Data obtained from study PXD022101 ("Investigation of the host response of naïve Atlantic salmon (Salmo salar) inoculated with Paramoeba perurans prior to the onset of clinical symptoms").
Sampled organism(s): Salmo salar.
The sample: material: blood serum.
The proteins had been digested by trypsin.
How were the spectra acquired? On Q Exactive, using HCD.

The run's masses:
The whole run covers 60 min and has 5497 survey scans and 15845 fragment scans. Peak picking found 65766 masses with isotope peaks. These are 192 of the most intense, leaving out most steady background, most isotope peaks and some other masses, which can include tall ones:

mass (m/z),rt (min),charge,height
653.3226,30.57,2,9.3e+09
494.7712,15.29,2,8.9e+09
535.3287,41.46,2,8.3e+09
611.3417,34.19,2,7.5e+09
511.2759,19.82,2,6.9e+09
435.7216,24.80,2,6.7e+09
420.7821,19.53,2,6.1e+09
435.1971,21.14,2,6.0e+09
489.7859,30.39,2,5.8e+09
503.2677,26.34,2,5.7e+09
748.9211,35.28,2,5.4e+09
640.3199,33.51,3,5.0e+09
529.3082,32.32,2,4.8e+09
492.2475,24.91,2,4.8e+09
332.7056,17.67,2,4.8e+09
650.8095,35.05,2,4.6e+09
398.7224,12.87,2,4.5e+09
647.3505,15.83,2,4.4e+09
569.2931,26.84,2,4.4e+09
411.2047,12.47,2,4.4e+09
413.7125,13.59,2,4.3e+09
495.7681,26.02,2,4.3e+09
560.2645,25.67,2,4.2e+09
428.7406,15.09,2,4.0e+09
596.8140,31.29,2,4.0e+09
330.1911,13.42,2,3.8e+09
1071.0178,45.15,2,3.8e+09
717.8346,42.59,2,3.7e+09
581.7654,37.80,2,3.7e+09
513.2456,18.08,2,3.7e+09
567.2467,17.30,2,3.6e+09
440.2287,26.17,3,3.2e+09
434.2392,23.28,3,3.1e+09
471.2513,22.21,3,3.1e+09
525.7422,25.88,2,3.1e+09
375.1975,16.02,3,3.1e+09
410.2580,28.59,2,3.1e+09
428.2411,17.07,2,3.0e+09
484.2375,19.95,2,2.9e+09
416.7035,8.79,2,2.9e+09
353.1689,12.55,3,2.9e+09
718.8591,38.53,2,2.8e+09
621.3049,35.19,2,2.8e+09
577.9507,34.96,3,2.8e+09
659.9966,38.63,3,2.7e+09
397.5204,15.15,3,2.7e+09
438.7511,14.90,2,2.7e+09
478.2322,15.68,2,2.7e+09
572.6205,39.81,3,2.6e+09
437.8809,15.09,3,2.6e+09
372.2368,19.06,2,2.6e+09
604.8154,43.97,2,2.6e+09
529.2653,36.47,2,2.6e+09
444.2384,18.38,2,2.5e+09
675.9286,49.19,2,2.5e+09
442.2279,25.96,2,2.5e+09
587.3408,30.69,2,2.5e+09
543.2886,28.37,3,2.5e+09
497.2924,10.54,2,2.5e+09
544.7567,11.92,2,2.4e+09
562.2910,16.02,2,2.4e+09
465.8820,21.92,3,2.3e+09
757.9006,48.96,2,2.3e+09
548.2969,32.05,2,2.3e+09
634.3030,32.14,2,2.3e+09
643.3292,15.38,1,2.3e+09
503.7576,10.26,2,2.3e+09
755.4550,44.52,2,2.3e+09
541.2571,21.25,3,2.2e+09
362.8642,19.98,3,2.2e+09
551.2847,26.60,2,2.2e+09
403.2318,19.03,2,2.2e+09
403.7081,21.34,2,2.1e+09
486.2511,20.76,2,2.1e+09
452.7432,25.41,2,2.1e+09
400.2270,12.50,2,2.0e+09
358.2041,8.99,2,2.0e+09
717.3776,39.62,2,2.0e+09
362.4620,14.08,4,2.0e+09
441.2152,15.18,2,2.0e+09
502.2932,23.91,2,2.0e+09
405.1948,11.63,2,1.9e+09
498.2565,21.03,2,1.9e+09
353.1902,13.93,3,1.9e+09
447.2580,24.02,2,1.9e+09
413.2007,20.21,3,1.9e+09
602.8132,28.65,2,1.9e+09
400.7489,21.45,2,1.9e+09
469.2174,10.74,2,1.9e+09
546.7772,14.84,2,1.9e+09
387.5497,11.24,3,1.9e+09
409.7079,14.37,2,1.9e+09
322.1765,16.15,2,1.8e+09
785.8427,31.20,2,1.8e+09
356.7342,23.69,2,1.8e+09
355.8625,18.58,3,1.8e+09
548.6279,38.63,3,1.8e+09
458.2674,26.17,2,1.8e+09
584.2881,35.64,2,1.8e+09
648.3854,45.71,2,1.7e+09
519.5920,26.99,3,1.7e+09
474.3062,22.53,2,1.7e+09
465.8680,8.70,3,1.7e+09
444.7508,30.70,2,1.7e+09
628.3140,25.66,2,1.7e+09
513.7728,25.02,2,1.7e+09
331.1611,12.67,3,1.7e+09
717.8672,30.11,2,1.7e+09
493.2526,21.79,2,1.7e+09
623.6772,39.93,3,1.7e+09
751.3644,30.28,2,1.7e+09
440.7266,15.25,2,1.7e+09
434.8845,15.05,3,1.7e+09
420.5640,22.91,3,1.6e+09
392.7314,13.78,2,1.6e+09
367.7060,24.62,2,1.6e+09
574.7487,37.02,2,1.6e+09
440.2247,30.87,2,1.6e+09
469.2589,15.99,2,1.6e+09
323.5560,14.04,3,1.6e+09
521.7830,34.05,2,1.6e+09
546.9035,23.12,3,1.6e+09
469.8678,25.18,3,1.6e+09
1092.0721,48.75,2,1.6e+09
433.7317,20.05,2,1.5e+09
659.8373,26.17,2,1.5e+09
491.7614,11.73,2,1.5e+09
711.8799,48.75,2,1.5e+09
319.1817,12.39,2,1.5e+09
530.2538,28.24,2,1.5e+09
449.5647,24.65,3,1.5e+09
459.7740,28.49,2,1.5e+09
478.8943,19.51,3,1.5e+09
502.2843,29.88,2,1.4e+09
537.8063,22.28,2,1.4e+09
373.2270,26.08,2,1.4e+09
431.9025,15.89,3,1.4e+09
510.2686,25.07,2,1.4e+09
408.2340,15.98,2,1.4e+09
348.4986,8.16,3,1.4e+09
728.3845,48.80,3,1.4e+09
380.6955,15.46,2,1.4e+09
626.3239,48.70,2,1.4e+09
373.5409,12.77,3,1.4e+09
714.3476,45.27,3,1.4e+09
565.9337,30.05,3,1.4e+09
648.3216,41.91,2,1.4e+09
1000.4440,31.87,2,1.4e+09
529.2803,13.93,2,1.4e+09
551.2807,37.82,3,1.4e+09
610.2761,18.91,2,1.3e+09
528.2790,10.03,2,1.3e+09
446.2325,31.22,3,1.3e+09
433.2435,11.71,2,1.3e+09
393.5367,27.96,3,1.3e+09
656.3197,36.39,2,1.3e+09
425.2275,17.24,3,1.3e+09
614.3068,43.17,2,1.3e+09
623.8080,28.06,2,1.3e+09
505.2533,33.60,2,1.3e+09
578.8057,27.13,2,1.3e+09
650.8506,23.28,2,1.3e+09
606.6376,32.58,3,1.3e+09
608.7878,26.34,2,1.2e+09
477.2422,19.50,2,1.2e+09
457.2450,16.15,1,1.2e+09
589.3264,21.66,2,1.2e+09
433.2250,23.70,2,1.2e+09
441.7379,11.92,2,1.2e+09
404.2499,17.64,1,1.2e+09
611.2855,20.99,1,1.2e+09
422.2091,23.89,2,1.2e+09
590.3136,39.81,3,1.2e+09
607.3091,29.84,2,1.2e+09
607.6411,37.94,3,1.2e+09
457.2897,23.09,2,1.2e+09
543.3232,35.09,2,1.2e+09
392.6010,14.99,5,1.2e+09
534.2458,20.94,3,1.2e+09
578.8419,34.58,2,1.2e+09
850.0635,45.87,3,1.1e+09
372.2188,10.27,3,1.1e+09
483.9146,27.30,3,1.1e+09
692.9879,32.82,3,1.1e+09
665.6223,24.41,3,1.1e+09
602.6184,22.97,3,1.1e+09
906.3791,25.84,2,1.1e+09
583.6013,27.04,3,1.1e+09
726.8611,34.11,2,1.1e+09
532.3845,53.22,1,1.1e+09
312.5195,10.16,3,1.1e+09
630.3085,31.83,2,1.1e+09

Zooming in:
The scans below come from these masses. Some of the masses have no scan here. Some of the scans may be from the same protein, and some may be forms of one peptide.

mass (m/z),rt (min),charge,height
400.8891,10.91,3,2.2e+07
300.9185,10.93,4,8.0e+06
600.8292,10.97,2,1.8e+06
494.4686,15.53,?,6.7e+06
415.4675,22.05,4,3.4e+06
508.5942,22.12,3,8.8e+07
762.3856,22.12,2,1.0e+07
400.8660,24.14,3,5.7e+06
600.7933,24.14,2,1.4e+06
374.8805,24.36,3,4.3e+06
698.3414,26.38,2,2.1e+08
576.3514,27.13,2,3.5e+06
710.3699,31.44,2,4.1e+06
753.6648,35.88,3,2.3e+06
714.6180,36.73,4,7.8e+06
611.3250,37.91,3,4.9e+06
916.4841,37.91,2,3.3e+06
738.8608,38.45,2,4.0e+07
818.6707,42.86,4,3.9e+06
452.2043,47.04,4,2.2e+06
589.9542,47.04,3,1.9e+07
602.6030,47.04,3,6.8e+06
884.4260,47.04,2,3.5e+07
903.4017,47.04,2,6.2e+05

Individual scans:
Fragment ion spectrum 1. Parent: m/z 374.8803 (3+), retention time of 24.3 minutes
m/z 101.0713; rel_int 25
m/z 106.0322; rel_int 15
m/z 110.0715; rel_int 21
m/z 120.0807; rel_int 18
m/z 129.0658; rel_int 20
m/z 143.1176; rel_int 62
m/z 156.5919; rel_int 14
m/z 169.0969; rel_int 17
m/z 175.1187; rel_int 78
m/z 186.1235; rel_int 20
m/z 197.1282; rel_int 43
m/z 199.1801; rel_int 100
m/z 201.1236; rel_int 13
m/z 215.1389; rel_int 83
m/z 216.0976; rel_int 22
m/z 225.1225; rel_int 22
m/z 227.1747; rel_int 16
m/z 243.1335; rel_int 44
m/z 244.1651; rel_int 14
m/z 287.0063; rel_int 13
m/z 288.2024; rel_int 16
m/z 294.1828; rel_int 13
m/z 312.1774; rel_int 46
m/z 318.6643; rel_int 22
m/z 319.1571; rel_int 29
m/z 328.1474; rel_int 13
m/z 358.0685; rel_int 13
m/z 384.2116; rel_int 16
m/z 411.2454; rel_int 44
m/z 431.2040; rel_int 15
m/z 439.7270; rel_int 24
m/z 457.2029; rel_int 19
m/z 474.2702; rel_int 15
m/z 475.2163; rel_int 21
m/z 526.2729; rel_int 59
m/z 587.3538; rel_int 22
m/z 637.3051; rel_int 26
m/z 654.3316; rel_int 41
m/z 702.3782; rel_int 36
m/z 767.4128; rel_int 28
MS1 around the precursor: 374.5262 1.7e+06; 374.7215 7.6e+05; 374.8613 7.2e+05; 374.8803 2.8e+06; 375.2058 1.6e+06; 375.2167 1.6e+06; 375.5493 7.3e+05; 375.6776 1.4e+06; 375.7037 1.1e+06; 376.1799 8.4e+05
Proposed peptides:
#1 IIELQDVHR 99%
Peak labels: 101.0713 imm(Q); 110.0715 imm(H); 156.5919 y(2)^2+; 175.1187 y(1); 199.1801 a(2); 215.1389 int(IE-28); 225.1225 int(IE-18); 227.1747 b(2); 243.1335 int(IE); 312.1774 y(2); 318.6643 y(5)-18^2+; 319.1571 y(5)-17^2+; 384.2116 y(6)^2+; 411.2454 y(3); 439.7270 y(7)-18^2+; 526.2729 y(4); 637.3051 y(5)-17; 654.3316 y(5); 767.4128 y(6)

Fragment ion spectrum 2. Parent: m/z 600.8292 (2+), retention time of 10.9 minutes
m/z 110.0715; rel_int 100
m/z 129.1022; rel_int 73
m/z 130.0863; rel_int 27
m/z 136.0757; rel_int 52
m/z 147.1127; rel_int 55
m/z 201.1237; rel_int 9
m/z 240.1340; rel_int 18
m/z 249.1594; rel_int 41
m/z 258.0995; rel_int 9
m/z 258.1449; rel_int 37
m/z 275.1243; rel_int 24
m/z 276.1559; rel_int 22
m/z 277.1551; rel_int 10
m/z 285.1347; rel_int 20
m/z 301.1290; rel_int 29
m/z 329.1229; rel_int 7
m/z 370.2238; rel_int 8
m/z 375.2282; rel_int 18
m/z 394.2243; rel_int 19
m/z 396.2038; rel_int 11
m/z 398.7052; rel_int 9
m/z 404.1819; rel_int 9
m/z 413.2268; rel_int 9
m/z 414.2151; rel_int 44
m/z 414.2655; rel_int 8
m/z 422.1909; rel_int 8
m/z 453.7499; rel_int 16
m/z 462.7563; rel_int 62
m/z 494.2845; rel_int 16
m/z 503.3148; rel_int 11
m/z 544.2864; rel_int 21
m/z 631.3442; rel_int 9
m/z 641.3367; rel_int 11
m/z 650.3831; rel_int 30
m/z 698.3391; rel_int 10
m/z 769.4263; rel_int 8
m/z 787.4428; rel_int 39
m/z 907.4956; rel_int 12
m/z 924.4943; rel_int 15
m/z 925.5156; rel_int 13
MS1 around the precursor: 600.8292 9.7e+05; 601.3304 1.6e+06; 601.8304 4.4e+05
Proposed peptides:
#1 IYHHFKVEK 99%
Peak labels: 110.0715 imm(H); 129.1022 y(1)-18; 130.0863 y(1)-17; 136.0757 imm(Y); 147.1127 y(1); 249.1594 a(2); 258.1449 y(2)-18; 275.1243 int(HH); 276.1559 y(2); 277.1551 b(2); 285.1347 int(HF); 301.1290 int(YH); 375.2282 y(3); 394.2243 y(6)^2+; 396.2038 b(3)-18; 413.2268 int(HFK); 414.2151 b(3); 422.1909 int(HHF); 453.7499 y(7)-18^2+; 462.7563 y(7)^2+; 503.3148 y(4); 544.2864 y(8)^2+; 650.3831 y(5); 698.3391 b(5); 769.4263 y(6)-18; 787.4428 y(6); 907.4956 b(7)-18; 924.4943 y(7); 925.5156 b(7)

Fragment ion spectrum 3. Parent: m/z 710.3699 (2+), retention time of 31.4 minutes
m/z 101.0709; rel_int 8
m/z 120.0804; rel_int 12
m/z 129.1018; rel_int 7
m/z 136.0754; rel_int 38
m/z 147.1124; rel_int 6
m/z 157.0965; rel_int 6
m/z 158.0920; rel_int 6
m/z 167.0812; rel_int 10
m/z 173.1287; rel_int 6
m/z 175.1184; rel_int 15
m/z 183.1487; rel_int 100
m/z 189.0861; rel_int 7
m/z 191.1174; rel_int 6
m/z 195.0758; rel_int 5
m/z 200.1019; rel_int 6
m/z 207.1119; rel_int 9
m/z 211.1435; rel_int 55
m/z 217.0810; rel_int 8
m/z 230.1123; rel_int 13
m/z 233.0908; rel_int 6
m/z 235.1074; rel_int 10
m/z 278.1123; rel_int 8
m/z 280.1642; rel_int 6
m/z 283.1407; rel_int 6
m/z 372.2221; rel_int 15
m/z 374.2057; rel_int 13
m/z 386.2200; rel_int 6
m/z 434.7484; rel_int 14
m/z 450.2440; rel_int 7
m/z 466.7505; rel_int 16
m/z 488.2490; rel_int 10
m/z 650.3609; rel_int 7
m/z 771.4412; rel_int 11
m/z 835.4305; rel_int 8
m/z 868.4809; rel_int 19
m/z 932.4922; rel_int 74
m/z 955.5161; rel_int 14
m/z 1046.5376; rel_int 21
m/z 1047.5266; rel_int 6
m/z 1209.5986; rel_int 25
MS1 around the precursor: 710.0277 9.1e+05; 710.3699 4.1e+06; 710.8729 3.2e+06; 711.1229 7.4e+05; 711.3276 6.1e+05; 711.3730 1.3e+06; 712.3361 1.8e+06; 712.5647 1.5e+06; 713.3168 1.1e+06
Proposed peptides:
#1 PIYNPGQTVQFR 99%
Peak labels: 101.0709 imm(Q); 120.0804 imm(F); 136.0754 imm(Y); 158.0920 y(1)-17; 175.1184 y(1); 183.1487 a(2); 211.1435 b(2); 230.1123 int(QT); 278.1123 int(YN); 283.1407 int(PGQ); 374.2057 b(3); 450.2440 y(3); 466.7505 y(8)^2+; 488.2490 b(4); 650.3609 y(5); 932.4922 y(8); 1046.5376 y(9); 1209.5986 y(10)

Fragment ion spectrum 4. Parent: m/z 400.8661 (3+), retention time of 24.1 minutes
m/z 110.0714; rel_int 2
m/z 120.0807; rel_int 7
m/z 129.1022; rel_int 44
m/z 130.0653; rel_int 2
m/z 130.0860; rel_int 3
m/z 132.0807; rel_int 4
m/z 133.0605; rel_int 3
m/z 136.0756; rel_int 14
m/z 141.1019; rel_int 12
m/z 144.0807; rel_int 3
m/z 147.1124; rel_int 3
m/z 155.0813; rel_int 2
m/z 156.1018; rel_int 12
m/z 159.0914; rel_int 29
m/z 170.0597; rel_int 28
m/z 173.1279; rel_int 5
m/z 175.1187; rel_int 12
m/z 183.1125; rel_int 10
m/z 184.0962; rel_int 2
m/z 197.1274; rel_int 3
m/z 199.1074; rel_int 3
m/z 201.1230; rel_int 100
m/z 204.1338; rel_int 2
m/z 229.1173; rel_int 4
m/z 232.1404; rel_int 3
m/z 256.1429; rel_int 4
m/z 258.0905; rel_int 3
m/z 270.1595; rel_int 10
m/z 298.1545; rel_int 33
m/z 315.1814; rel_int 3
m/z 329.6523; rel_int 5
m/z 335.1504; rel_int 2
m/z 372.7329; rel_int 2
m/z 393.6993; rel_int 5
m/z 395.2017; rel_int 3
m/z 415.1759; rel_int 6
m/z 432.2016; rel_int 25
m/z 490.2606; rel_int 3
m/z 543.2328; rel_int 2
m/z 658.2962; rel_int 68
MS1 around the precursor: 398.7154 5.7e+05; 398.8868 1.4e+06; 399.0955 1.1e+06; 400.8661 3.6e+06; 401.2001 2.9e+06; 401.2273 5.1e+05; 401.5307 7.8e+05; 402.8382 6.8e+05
Proposed peptides:
#1 DIWKPEPC[+57.0215]R 99%
Peak labels: 159.0914 imm(W); 175.1187 y(1); 201.1230 a(2); 229.1173 b(2); 258.0905 int(PC[+57.0215]); 315.1814 int(WK); 329.6523 y(5)^2+; 335.1504 y(2); 393.6993 y(6)^2+; 415.1759 y(3)-17; 432.2016 y(3); 543.2328 y(4)-18; 658.2962 y(5)

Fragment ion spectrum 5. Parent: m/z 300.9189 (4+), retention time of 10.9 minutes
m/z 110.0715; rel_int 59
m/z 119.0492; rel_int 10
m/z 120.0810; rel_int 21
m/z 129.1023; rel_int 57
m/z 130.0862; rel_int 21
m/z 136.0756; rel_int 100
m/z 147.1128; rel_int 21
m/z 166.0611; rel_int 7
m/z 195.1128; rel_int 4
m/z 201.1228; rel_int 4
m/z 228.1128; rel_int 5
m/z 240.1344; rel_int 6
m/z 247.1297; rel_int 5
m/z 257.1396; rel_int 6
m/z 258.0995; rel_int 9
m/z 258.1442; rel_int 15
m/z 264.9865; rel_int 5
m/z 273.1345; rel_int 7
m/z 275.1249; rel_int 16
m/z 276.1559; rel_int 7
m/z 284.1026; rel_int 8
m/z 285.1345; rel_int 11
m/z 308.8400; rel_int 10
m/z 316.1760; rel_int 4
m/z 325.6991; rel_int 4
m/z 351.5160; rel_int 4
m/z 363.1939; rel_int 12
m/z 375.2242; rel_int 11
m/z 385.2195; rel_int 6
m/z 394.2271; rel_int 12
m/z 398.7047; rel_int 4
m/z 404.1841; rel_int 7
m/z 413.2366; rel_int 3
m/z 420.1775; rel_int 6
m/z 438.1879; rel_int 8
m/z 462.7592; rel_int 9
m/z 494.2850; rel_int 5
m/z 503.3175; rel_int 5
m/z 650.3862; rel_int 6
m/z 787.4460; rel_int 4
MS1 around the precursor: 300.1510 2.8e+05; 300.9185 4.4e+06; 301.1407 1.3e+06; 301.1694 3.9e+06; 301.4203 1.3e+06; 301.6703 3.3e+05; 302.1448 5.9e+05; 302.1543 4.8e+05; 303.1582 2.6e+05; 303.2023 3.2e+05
Same neutral mass as scan 2, at another charge and at about the same time. Shared peaks include that scan's y(1), y(2), y(3), y(4), y(5), y(6), y(6)^2+ and y(7)^2+.
Proposed peptides:
#1 IYHHFKVEK 99%
Peak labels: 110.0715 imm(H); 120.0810 imm(F); 129.1023 y(1)-18; 130.0862 y(1)-17; 136.0756 imm(Y); 147.1128 y(1); 247.1297 int(HH-28); 257.1396 int(HF-28); 258.1442 y(2)-18; 275.1249 int(HH); 276.1559 y(2); 285.1345 int(HF); 308.8400 y(7)^3+; 325.6991 y(5)^2+; 363.1939 y(8)^3+; 375.2242 y(3); 385.2195 y(6)-18^2+; 394.2271 y(6)^2+; 438.1879 int(YHH); 462.7592 y(7)^2+; 503.3175 y(4); 650.3862 y(5); 787.4460 y(6)

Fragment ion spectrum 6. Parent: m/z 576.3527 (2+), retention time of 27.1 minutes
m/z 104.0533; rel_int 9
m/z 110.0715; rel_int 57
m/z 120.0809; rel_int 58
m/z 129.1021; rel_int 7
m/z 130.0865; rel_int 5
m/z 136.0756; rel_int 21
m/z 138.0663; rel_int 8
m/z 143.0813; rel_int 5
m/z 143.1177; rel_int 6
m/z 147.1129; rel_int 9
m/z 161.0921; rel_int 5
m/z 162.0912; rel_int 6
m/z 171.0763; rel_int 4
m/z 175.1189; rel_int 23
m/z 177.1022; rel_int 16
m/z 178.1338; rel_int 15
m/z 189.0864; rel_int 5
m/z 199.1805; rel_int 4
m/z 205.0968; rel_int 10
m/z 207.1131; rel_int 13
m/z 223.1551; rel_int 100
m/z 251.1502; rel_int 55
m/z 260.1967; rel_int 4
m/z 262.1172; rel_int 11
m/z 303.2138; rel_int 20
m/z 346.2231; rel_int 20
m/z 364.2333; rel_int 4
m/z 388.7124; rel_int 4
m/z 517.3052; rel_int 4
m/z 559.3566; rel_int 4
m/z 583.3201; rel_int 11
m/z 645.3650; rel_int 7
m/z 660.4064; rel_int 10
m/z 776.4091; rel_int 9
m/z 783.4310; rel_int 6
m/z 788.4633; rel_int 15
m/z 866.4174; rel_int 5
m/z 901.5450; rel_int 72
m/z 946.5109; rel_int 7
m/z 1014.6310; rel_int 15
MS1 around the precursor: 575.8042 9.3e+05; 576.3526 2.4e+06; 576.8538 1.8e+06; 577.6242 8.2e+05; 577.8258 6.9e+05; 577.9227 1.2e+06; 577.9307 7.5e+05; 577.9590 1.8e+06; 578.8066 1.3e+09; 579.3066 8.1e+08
Proposed peptides:
#1 HILQTVATLR 90%
Peak labels: 110.0715 imm(H); 175.1189 y(1); 223.1551 a(2); 251.1502 b(2); 346.2231 b(3)-18; 364.2333 b(3); 559.3566 y(5); 660.4064 y(6); 788.4633 y(7); 901.5450 y(8); 1014.6310 y(9)
Probably co-isolated: GFGLMQVDKR, 2+, precursor 575.81. Ions: 205.0968 b(2); 262.1172 b(3); 303.2138 y(2); 517.3052 y(4); 645.3650 y(5); 776.4091 y(6); 946.5109 y(8)

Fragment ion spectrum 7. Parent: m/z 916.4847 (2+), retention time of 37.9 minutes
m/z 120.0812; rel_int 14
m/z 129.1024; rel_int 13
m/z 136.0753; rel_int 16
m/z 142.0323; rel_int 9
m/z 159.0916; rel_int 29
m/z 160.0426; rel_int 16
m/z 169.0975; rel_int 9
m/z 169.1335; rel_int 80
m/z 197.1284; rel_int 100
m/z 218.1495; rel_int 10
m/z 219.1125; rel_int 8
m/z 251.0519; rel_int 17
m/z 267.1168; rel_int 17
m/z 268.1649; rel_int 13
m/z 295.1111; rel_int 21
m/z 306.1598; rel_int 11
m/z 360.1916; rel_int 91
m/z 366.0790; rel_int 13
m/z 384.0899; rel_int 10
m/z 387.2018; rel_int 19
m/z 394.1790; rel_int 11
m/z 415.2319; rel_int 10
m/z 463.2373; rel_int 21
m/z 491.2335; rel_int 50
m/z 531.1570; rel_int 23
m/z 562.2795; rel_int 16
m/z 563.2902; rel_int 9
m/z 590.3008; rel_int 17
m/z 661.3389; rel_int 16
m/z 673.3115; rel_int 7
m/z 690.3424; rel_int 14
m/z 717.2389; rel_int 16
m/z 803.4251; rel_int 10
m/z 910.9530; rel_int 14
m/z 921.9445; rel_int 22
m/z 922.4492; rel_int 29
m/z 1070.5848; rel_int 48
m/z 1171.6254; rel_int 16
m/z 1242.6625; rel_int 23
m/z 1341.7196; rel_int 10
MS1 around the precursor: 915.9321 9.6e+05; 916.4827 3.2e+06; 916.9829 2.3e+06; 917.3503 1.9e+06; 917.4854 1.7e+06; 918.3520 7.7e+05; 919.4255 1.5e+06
Proposed peptides:
#1 PVYMVATPAVIQAGSEAK 99%
Peak labels: 129.1024 y(1)-18; 136.0753 imm(Y); 169.0975 int(PA); 169.1335 a(2); 197.1284 b(2); 218.1495 y(2); 267.1168 int(YM-28); 268.1649 int(PAV); 295.1111 int(YM); 360.1916 b(3); 394.1790 int(VYM); 463.2373 a(4); 491.2335 b(4); 562.2795 y(6); 590.3008 b(5); 661.3389 b(6); 673.3115 y(7)-17; 690.3424 y(7); 803.4251 y(8); 1070.5848 y(11); 1171.6254 y(12); 1242.6625 y(13); 1341.7196 b(13)

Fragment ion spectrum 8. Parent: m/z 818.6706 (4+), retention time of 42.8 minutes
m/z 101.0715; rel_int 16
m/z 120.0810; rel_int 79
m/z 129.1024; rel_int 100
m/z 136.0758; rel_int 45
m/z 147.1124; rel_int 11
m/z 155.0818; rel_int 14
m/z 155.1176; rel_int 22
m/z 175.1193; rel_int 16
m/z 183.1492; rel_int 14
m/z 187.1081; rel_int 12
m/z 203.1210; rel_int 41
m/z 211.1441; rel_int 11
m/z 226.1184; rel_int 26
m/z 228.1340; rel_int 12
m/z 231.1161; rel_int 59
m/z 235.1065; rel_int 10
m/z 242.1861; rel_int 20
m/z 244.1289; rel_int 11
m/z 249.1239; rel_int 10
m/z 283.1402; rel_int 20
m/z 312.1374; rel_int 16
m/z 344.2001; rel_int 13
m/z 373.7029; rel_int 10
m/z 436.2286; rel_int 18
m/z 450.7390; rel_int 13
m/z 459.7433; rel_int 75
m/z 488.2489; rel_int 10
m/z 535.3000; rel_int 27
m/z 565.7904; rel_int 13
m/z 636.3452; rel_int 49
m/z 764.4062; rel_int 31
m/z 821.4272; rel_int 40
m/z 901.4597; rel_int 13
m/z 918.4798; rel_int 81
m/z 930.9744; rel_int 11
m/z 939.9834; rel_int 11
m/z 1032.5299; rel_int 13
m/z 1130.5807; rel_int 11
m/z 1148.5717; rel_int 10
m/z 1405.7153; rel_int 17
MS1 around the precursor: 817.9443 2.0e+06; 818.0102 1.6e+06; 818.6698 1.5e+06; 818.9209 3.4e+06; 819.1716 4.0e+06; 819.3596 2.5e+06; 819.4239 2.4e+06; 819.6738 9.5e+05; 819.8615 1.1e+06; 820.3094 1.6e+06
Proposed peptides:
#1 VMIKPYSPMTFVQTDKPIYNPGQTVNFR 90%
Peak labels: 101.0715 imm(Q); 120.0810 imm(F); 136.0758 imm(Y); 155.0818 int(PG); 175.1193 y(1); 183.1492 int(PI-28); 203.1210 a(2); 211.1441 int(PI); 228.1340 int(VQ); 231.1161 b(2); 242.1861 int(IK); 244.1289 int(DK); 249.1239 int(TF); 283.1402 int(PGQ); 344.2001 b(3); 373.7029 y(6)-18^2+; 436.2286 y(3); 450.7390 y(8)-18^2+; 459.7433 y(8)^2+; 488.2489 int(PIYN); 535.3000 y(4); 565.7904 b(10)-18^2+; 636.3452 y(5); 764.4062 y(6); 821.4272 y(7); 901.4597 y(8)-17; 918.4798 y(8); 930.9744 y(16)-17^2+; 1032.5299 y(9); 1130.5807 b(10)-18; 1405.7153 y(12)

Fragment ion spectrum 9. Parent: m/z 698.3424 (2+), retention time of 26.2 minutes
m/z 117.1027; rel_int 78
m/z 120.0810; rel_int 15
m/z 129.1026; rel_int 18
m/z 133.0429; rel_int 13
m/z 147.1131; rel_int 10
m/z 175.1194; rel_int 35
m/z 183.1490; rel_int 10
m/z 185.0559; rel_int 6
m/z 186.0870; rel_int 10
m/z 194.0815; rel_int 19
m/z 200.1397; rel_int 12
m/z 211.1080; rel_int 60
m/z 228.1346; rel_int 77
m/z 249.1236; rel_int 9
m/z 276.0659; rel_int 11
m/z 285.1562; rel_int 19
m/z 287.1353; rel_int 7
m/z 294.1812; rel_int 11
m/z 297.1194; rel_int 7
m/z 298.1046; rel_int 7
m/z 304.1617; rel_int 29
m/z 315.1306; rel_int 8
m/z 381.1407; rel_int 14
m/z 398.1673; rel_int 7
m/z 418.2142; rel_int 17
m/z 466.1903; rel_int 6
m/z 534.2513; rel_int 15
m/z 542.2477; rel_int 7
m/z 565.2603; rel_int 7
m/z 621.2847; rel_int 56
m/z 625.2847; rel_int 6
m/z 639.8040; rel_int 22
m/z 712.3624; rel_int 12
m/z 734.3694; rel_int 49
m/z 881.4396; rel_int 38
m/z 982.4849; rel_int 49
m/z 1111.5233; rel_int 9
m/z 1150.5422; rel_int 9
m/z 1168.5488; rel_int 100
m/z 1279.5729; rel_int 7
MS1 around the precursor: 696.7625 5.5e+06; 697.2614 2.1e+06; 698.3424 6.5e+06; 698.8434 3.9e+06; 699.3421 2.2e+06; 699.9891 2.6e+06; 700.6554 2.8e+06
Proposed peptides:
#1 VQGETFLSTEER 99%
Peak labels: 120.0810 imm(F); 175.1194 y(1); 186.0870 int(QG); 200.1397 a(2); 211.1080 b(2)-17; 228.1346 b(2); 249.1236 int(TF); 285.1562 b(3); 287.1353 y(2)-17; 297.1194 int(QGE-18); 304.1617 y(2); 315.1306 int(QGE); 534.2513 y(4); 621.2847 y(5); 639.8040 y(11)-18^2+; 734.3694 y(6); 881.4396 y(7); 982.4849 y(8); 1111.5233 y(9); 1150.5422 y(10)-18; 1168.5488 y(10); 1279.5729 y(11)-17

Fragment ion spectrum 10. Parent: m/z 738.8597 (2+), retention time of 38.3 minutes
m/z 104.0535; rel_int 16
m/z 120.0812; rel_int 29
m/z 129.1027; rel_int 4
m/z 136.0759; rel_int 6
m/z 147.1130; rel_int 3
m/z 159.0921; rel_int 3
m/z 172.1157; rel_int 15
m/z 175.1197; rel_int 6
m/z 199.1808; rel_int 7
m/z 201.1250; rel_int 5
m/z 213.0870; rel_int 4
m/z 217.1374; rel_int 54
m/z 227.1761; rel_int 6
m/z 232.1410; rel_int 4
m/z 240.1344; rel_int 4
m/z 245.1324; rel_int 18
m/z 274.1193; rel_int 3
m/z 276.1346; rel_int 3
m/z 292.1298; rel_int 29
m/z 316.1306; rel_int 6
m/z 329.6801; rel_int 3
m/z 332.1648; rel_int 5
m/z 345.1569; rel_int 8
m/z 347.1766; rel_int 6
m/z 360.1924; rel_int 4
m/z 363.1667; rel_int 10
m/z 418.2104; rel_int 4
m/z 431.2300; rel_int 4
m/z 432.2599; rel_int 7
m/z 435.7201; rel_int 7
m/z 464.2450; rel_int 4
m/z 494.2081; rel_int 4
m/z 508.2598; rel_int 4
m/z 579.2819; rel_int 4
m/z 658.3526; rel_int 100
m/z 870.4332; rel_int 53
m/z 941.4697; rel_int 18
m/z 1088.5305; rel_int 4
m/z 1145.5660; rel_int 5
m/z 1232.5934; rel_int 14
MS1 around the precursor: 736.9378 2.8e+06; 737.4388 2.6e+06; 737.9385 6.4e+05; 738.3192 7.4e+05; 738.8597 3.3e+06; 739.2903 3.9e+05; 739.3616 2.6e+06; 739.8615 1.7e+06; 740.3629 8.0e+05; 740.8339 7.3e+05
Proposed peptides:
#1 MLSGFAPDPESLGR 99%
Peak labels: 104.0535 imm(M); 120.0812 imm(F); 175.1197 y(1); 201.1250 int(LS); 213.0870 int(PD); 217.1374 a(2); 232.1410 y(2); 245.1324 b(2); 274.1193 int(SGF-18); 276.1346 int(GFA); 292.1298 int(SGF); 332.1648 b(3); 363.1667 int(SGFA); 432.2599 y(4); 435.7201 y(8)^2+; 658.3526 y(6); 870.4332 y(8); 941.4697 y(9); 1088.5305 y(10); 1145.5660 y(11); 1232.5934 y(12)

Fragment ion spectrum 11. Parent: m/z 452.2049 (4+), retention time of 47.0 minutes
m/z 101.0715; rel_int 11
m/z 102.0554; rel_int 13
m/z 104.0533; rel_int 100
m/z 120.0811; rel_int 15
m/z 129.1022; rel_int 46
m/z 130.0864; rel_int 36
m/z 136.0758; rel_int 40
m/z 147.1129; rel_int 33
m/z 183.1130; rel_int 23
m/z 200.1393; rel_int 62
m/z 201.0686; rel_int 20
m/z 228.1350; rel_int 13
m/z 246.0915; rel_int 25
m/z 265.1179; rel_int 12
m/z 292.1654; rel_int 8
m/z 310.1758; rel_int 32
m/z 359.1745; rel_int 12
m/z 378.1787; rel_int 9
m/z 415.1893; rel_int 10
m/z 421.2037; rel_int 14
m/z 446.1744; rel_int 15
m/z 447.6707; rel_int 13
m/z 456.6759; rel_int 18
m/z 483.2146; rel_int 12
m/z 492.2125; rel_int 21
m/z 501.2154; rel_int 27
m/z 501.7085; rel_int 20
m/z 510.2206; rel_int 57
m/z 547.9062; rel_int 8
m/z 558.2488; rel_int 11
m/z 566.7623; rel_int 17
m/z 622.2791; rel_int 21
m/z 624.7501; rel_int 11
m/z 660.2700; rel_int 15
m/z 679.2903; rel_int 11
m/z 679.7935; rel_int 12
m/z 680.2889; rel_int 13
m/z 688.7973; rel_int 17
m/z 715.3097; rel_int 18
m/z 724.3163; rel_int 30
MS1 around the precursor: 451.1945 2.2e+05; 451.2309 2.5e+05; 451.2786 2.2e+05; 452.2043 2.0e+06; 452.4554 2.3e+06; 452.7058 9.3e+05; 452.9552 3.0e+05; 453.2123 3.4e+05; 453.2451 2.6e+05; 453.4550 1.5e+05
Proposed peptides:
#1 MNLADEISVVQEEYK plus a potassium ion in place of a proton (+37.956 Da), site not determined 90%
Peak labels: 101.0715 imm(Q); 102.0554 imm(E); 104.0533 imm(M); 129.1022 y(1)-18; 130.0864 y(1)-17; 136.0758 imm(Y); 147.1129 y(1); 200.1393 int(NL-28); 228.1350 int(NL); 246.0915 b(2); 292.1654 y(2)-18; 310.1758 y(2); 359.1745 b(3); 421.2037 y(3)-18; 501.2154 y(8)-18^2+; 501.7085 y(8)-17^2+; 510.2206 y(8)^2+; 558.2488 y(9)-17^2+; 566.7623 y(9)^2+; 622.2791 y(10)-18^2+; 679.7935 y(11)-18^2+; 680.2889 y(11)-17^2+; 688.7973 y(11)^2+; 715.3097 y(12)-18^2+; 724.3163 y(12)^2+

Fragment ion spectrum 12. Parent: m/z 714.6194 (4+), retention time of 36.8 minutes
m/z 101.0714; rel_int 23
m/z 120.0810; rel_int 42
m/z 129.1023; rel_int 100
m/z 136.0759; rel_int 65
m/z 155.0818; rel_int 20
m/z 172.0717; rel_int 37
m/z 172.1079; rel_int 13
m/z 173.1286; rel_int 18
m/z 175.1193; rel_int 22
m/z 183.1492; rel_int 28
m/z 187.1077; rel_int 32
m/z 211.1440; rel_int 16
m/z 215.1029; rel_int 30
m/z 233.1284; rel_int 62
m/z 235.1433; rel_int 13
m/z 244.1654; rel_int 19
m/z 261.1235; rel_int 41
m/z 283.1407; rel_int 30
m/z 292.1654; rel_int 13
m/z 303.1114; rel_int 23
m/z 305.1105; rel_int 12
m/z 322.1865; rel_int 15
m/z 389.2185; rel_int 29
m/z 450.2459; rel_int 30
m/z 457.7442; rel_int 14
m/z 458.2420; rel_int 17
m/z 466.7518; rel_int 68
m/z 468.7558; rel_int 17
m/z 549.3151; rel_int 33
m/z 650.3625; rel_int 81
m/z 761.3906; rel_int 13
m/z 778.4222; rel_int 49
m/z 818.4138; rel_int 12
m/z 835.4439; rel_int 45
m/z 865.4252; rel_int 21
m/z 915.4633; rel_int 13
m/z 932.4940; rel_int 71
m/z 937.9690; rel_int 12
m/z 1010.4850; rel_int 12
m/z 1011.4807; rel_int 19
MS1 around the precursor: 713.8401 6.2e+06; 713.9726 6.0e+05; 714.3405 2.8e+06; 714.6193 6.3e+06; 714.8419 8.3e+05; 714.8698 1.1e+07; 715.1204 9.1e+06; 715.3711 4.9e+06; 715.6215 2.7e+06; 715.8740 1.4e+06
Compared with scan 3, the neutral mass is about 1435.72 Da heavier. Recurring here: that scan's y(1), y(3), y(5), y(8) and y(8)^2+.
Proposed peptides:
#1 PYKPMTFVQTDKPIYNPGQTVQFR 90%
Peak labels: 101.0714 imm(Q); 120.0810 imm(F); 136.0759 imm(Y); 155.0818 int(PG); 175.1193 y(1); 183.1492 int(PI-28); 211.1440 int(PI); 233.1284 a(2); 261.1235 b(2); 283.1407 int(PGQ); 292.1654 int(YK); 322.1865 y(2); 389.2185 b(3); 450.2459 y(3); 457.7442 y(8)-18^2+; 458.2420 y(8)-17^2+; 466.7518 y(8)^2+; 549.3151 y(4); 650.3625 y(5); 761.3906 y(6)-17; 778.4222 y(6); 818.4138 y(7)-17; 835.4439 y(7); 865.4252 b(7); 915.4633 y(8)-17; 932.4940 y(8); 937.9690 y(16)-17^2+

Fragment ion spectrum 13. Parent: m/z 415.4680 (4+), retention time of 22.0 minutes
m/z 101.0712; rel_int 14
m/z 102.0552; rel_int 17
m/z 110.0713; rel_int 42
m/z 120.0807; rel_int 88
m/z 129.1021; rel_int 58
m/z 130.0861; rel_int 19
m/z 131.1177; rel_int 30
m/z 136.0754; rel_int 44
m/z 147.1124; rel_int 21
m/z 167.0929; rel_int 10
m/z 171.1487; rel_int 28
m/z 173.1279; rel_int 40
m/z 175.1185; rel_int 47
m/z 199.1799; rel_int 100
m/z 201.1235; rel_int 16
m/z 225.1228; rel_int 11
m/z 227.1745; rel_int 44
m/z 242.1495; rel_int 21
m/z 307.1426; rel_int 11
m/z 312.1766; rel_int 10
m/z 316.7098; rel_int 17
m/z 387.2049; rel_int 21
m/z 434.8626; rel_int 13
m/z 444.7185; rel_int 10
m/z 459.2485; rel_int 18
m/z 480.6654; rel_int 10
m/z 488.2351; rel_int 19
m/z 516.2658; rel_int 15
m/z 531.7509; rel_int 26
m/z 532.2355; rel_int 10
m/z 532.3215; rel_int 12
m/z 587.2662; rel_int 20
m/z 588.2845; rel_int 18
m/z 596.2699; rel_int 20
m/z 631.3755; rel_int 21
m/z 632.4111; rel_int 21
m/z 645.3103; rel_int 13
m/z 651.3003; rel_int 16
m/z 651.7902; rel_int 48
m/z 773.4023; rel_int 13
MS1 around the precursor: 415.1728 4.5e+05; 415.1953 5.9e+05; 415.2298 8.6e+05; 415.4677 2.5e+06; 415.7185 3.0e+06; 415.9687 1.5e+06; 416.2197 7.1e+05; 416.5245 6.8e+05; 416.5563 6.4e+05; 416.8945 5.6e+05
Proposed peptides:
#1 ILLQESSDK[+57.0215]EFHR 65%
#2 ILLQESSDKE[+57.0215]FHR 5%
#3 other 30%
Peak labels, taking the likeliest candidate: 101.0712 imm(Q); 102.0552 imm(E); 110.0713 imm(H); 120.0807 imm(F); 175.1185 y(1); 199.1799 a(2); 227.1745 b(2); 242.1495 int(LQ); 312.1766 y(2); 387.2049 y(5)^2+; 444.7185 y(6)^2+; 459.2485 y(3); 488.2351 y(7)^2+; 531.7509 y(8)^2+; 587.2662 y(9)-18^2+; 588.2845 y(4); 596.2699 y(9)^2+; 651.3003 y(10)-18^2+; 651.7902 y(10)-17^2+; 773.4023 y(5)

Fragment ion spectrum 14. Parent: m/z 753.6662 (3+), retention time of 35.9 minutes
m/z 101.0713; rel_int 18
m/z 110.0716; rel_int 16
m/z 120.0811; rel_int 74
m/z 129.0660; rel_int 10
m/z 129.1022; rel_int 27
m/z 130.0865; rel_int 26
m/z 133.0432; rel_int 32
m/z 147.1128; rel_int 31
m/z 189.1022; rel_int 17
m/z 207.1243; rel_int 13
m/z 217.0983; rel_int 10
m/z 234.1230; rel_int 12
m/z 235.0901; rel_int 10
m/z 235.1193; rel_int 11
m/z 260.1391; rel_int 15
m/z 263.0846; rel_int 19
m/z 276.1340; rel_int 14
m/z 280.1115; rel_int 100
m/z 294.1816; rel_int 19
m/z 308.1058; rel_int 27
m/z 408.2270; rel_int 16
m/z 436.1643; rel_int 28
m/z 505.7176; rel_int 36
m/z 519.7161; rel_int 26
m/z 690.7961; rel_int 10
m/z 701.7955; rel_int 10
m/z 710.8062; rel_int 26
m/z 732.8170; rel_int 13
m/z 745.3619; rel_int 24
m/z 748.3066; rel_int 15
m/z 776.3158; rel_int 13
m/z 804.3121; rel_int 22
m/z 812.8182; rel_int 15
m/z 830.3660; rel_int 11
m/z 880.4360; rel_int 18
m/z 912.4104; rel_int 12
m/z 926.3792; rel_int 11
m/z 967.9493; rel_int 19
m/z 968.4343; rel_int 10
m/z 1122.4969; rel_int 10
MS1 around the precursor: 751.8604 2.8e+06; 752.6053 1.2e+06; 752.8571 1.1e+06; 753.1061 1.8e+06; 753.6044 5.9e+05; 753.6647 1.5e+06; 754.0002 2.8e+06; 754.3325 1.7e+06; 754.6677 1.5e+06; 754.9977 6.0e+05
Proposed peptides: not identified

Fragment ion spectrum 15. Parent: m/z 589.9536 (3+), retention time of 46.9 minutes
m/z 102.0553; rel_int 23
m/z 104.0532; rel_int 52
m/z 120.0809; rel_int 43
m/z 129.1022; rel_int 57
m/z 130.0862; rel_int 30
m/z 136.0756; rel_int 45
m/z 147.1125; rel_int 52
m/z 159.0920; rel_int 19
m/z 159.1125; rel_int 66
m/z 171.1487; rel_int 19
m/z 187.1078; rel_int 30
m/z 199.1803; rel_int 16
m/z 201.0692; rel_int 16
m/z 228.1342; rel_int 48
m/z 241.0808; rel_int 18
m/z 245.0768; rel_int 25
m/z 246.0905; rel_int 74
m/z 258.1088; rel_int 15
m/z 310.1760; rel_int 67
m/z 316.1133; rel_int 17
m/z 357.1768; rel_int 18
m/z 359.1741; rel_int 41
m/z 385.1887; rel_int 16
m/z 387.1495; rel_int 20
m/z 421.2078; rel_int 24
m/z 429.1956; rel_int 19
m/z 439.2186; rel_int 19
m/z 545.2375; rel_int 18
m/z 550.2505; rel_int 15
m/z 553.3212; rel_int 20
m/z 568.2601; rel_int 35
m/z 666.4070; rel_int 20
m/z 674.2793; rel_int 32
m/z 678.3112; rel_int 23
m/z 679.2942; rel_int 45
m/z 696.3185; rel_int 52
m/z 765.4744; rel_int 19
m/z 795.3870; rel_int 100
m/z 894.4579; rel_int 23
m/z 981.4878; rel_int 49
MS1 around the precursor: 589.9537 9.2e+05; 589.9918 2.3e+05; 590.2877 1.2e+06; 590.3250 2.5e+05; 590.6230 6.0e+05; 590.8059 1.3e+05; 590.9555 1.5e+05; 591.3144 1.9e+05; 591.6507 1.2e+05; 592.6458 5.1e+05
Compared with scan 11, the neutral mass is about 37.95 Da lighter. Shared peaks include that scan's b(2), b(3), y(1) and y(2).
Proposed peptides:
#1 MNLADEISVVQEEYK 99%
Peak labels: 102.0553 imm(E); 104.0532 imm(M); 129.1022 y(1)-18; 130.0862 y(1)-17; 136.0756 imm(Y); 147.1125 y(1); 159.1125 int(SV-28); 187.1078 int(SV); 228.1342 int(NL); 245.0768 int(DE); 246.0905 b(2); 258.1088 int(QE); 310.1760 y(2); 316.1133 int(ADE); 357.1768 int(VQE); 359.1741 b(3); 387.1495 int(QEE); 421.2078 y(3)-18; 429.1956 int(LADE); 439.2186 y(3); 545.2375 b(5); 550.2505 y(4)-18; 568.2601 y(4); 674.2793 b(6); 678.3112 y(5)-18; 679.2942 y(5)-17; 696.3185 y(5); 795.3870 y(6); 894.4579 y(7); 981.4878 y(8)

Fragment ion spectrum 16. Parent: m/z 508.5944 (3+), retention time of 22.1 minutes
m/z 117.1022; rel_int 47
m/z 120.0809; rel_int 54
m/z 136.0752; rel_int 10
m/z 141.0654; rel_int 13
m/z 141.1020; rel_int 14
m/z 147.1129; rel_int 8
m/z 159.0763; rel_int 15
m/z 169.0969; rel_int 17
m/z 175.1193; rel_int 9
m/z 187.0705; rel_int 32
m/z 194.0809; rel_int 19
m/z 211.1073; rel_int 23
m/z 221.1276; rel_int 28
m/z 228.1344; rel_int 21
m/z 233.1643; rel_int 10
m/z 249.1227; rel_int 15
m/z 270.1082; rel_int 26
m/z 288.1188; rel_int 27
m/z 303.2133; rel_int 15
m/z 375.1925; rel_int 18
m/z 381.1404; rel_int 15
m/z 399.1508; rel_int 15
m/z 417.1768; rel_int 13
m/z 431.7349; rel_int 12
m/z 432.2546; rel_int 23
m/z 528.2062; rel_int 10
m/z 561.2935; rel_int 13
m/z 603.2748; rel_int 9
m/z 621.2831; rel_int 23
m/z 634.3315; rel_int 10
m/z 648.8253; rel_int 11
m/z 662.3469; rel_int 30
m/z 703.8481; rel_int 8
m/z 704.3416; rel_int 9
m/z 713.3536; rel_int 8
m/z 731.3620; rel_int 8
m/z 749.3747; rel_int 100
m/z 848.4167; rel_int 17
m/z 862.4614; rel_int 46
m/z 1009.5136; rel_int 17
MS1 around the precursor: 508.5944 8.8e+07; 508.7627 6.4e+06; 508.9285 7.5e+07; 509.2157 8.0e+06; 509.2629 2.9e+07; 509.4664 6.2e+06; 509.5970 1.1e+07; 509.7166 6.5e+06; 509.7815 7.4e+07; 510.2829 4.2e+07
Against scan 9, this peptide measures about 128.09 Da heavier. Recurring here: scan 9's b(2). Shifted by that mass: scan 9's y(1) to 303.2133 (y(2) here), y(2) to 432.2546 (y(3) here), y(4) to 662.3469 (y(5) here), y(5) to 749.3747 (y(6) here), y(6) to 862.4614 (y(7) here).
Proposed peptides:
#1 VQGETFLSTEERK 99%
Peak labels: 120.0809 imm(F); 147.1129 y(1); 159.0763 int(GE-28); 187.0705 int(GE); 211.1073 b(2)-17; 221.1276 int(TF-28); 228.1344 b(2); 249.1227 int(TF); 270.1082 int(GET-18); 288.1188 int(GET); 303.2133 y(2); 375.1925 y(6)^2+; 431.7349 y(7)^2+; 432.2546 y(3); 561.2935 y(4); 648.8253 y(11)^2+; 662.3469 y(5); 703.8481 y(12)-18^2+; 704.3416 y(12)-17^2+; 731.3620 y(6)-18; 749.3747 y(6); 862.4614 y(7)

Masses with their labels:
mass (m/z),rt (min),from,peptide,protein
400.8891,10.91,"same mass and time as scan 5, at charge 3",IYHHFKVEK,Alpha-2-macroglobulin (A0A1S3NRT6)
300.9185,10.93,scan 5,IYHHFKVEK,Alpha-2-macroglobulin (A0A1S3NRT6)
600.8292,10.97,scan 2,IYHHFKVEK,Alpha-2-macroglobulin (A0A1S3NRT6)
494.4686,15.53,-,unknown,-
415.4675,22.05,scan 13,ILLQESSDK[+57.0215]EFHR (uncertain),"Alpha-2-macroglobulin (A0A1S3NRT6), if the peptide is right"
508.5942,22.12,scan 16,VQGETFLSTEERK,Alpha-2-macroglobulin (A0A1S3NRT6)
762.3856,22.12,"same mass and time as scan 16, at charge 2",VQGETFLSTEERK,Alpha-2-macroglobulin (A0A1S3NRT6)
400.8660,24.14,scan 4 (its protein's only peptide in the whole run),DIWKPEPC[+57.0215]R,Collagen alpha-2(V) chain (A0A1S3PQP1) (rests on one peptide)
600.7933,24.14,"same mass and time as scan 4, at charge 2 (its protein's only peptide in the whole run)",DIWKPEPC[+57.0215]R,Collagen alpha-2(V) chain (A0A1S3PQP1) (rests on one peptide)
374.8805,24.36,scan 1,IIELQDVHR,Alpha-2-macroglobulin (A0A1S3NRT6)
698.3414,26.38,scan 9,VQGETFLSTEER,Alpha-2-macroglobulin (A0A1S3NRT6)
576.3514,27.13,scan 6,HILQTVATLR,Bifunctional epoxide hydrolase 2 isoform X1 (A0ABM3E855)
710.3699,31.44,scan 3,PIYNPGQTVQFR,Alpha-2-macroglobulin (A0A1S3NRT6)
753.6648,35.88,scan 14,unknown,-
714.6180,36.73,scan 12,PYKPMTFVQTDKPIYNPGQTVQFR,Alpha-2-macroglobulin (A0A1S3NRT6)
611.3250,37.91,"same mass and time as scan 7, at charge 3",PVYMVATPAVIQAGSEAK,Alpha-2-macroglobulin (A0A1S3NRT6)
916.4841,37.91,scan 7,PVYMVATPAVIQAGSEAK,Alpha-2-macroglobulin (A0A1S3NRT6)
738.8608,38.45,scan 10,MLSGFAPDPESLGR,Alpha-2-macroglobulin (A0ABM3FAY5)
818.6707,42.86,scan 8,VMIKPYSPMTFVQTDKPIYNPGQTVNFR,Alpha-2-macroglobulin (A0ABM3FAY5)
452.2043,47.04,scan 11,"MNLADEISVVQEEYK and a potassium ion in place of a proton (+37.956 Da), position not fixed by the fragments",Alpha-2-macroglobulin (A0A1S3NRT6)
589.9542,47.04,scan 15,MNLADEISVVQEEYK,Alpha-2-macroglobulin (A0A1S3NRT6)
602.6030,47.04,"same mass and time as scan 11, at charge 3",MNLADEISVVQEEYK with a potassium ion in place of a proton (+37.956 Da); the site is not settled,Alpha-2-macroglobulin (A0A1S3NRT6)
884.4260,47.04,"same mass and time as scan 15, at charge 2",MNLADEISVVQEEYK,Alpha-2-macroglobulin (A0A1S3NRT6)
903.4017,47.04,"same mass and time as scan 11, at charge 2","MNLADEISVVQEEYK plus a potassium ion in place of a proton (+37.956 Da), site not determined",Alpha-2-macroglobulin (A0A1S3NRT6)

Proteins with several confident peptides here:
- Scans 1, 2, 3, 5, 7, 9, 11, 12, 15 and 16: 8 peptides of Alpha-2-macroglobulin (LOC106580921, A0A1S3NRT6). These scans cover residues 29-46, 105-117, 122-145, 162-170, 212-220 and 230-244 of its 1461 residues. Scan 13 may belong here too.
- Scans 8 and 10: 2 peptides of Alpha-2-macroglobulin (LOC106612537, A0ABM3FAY5). These scans cover residues 118-145 and 1387-1400 of its 1472 residues.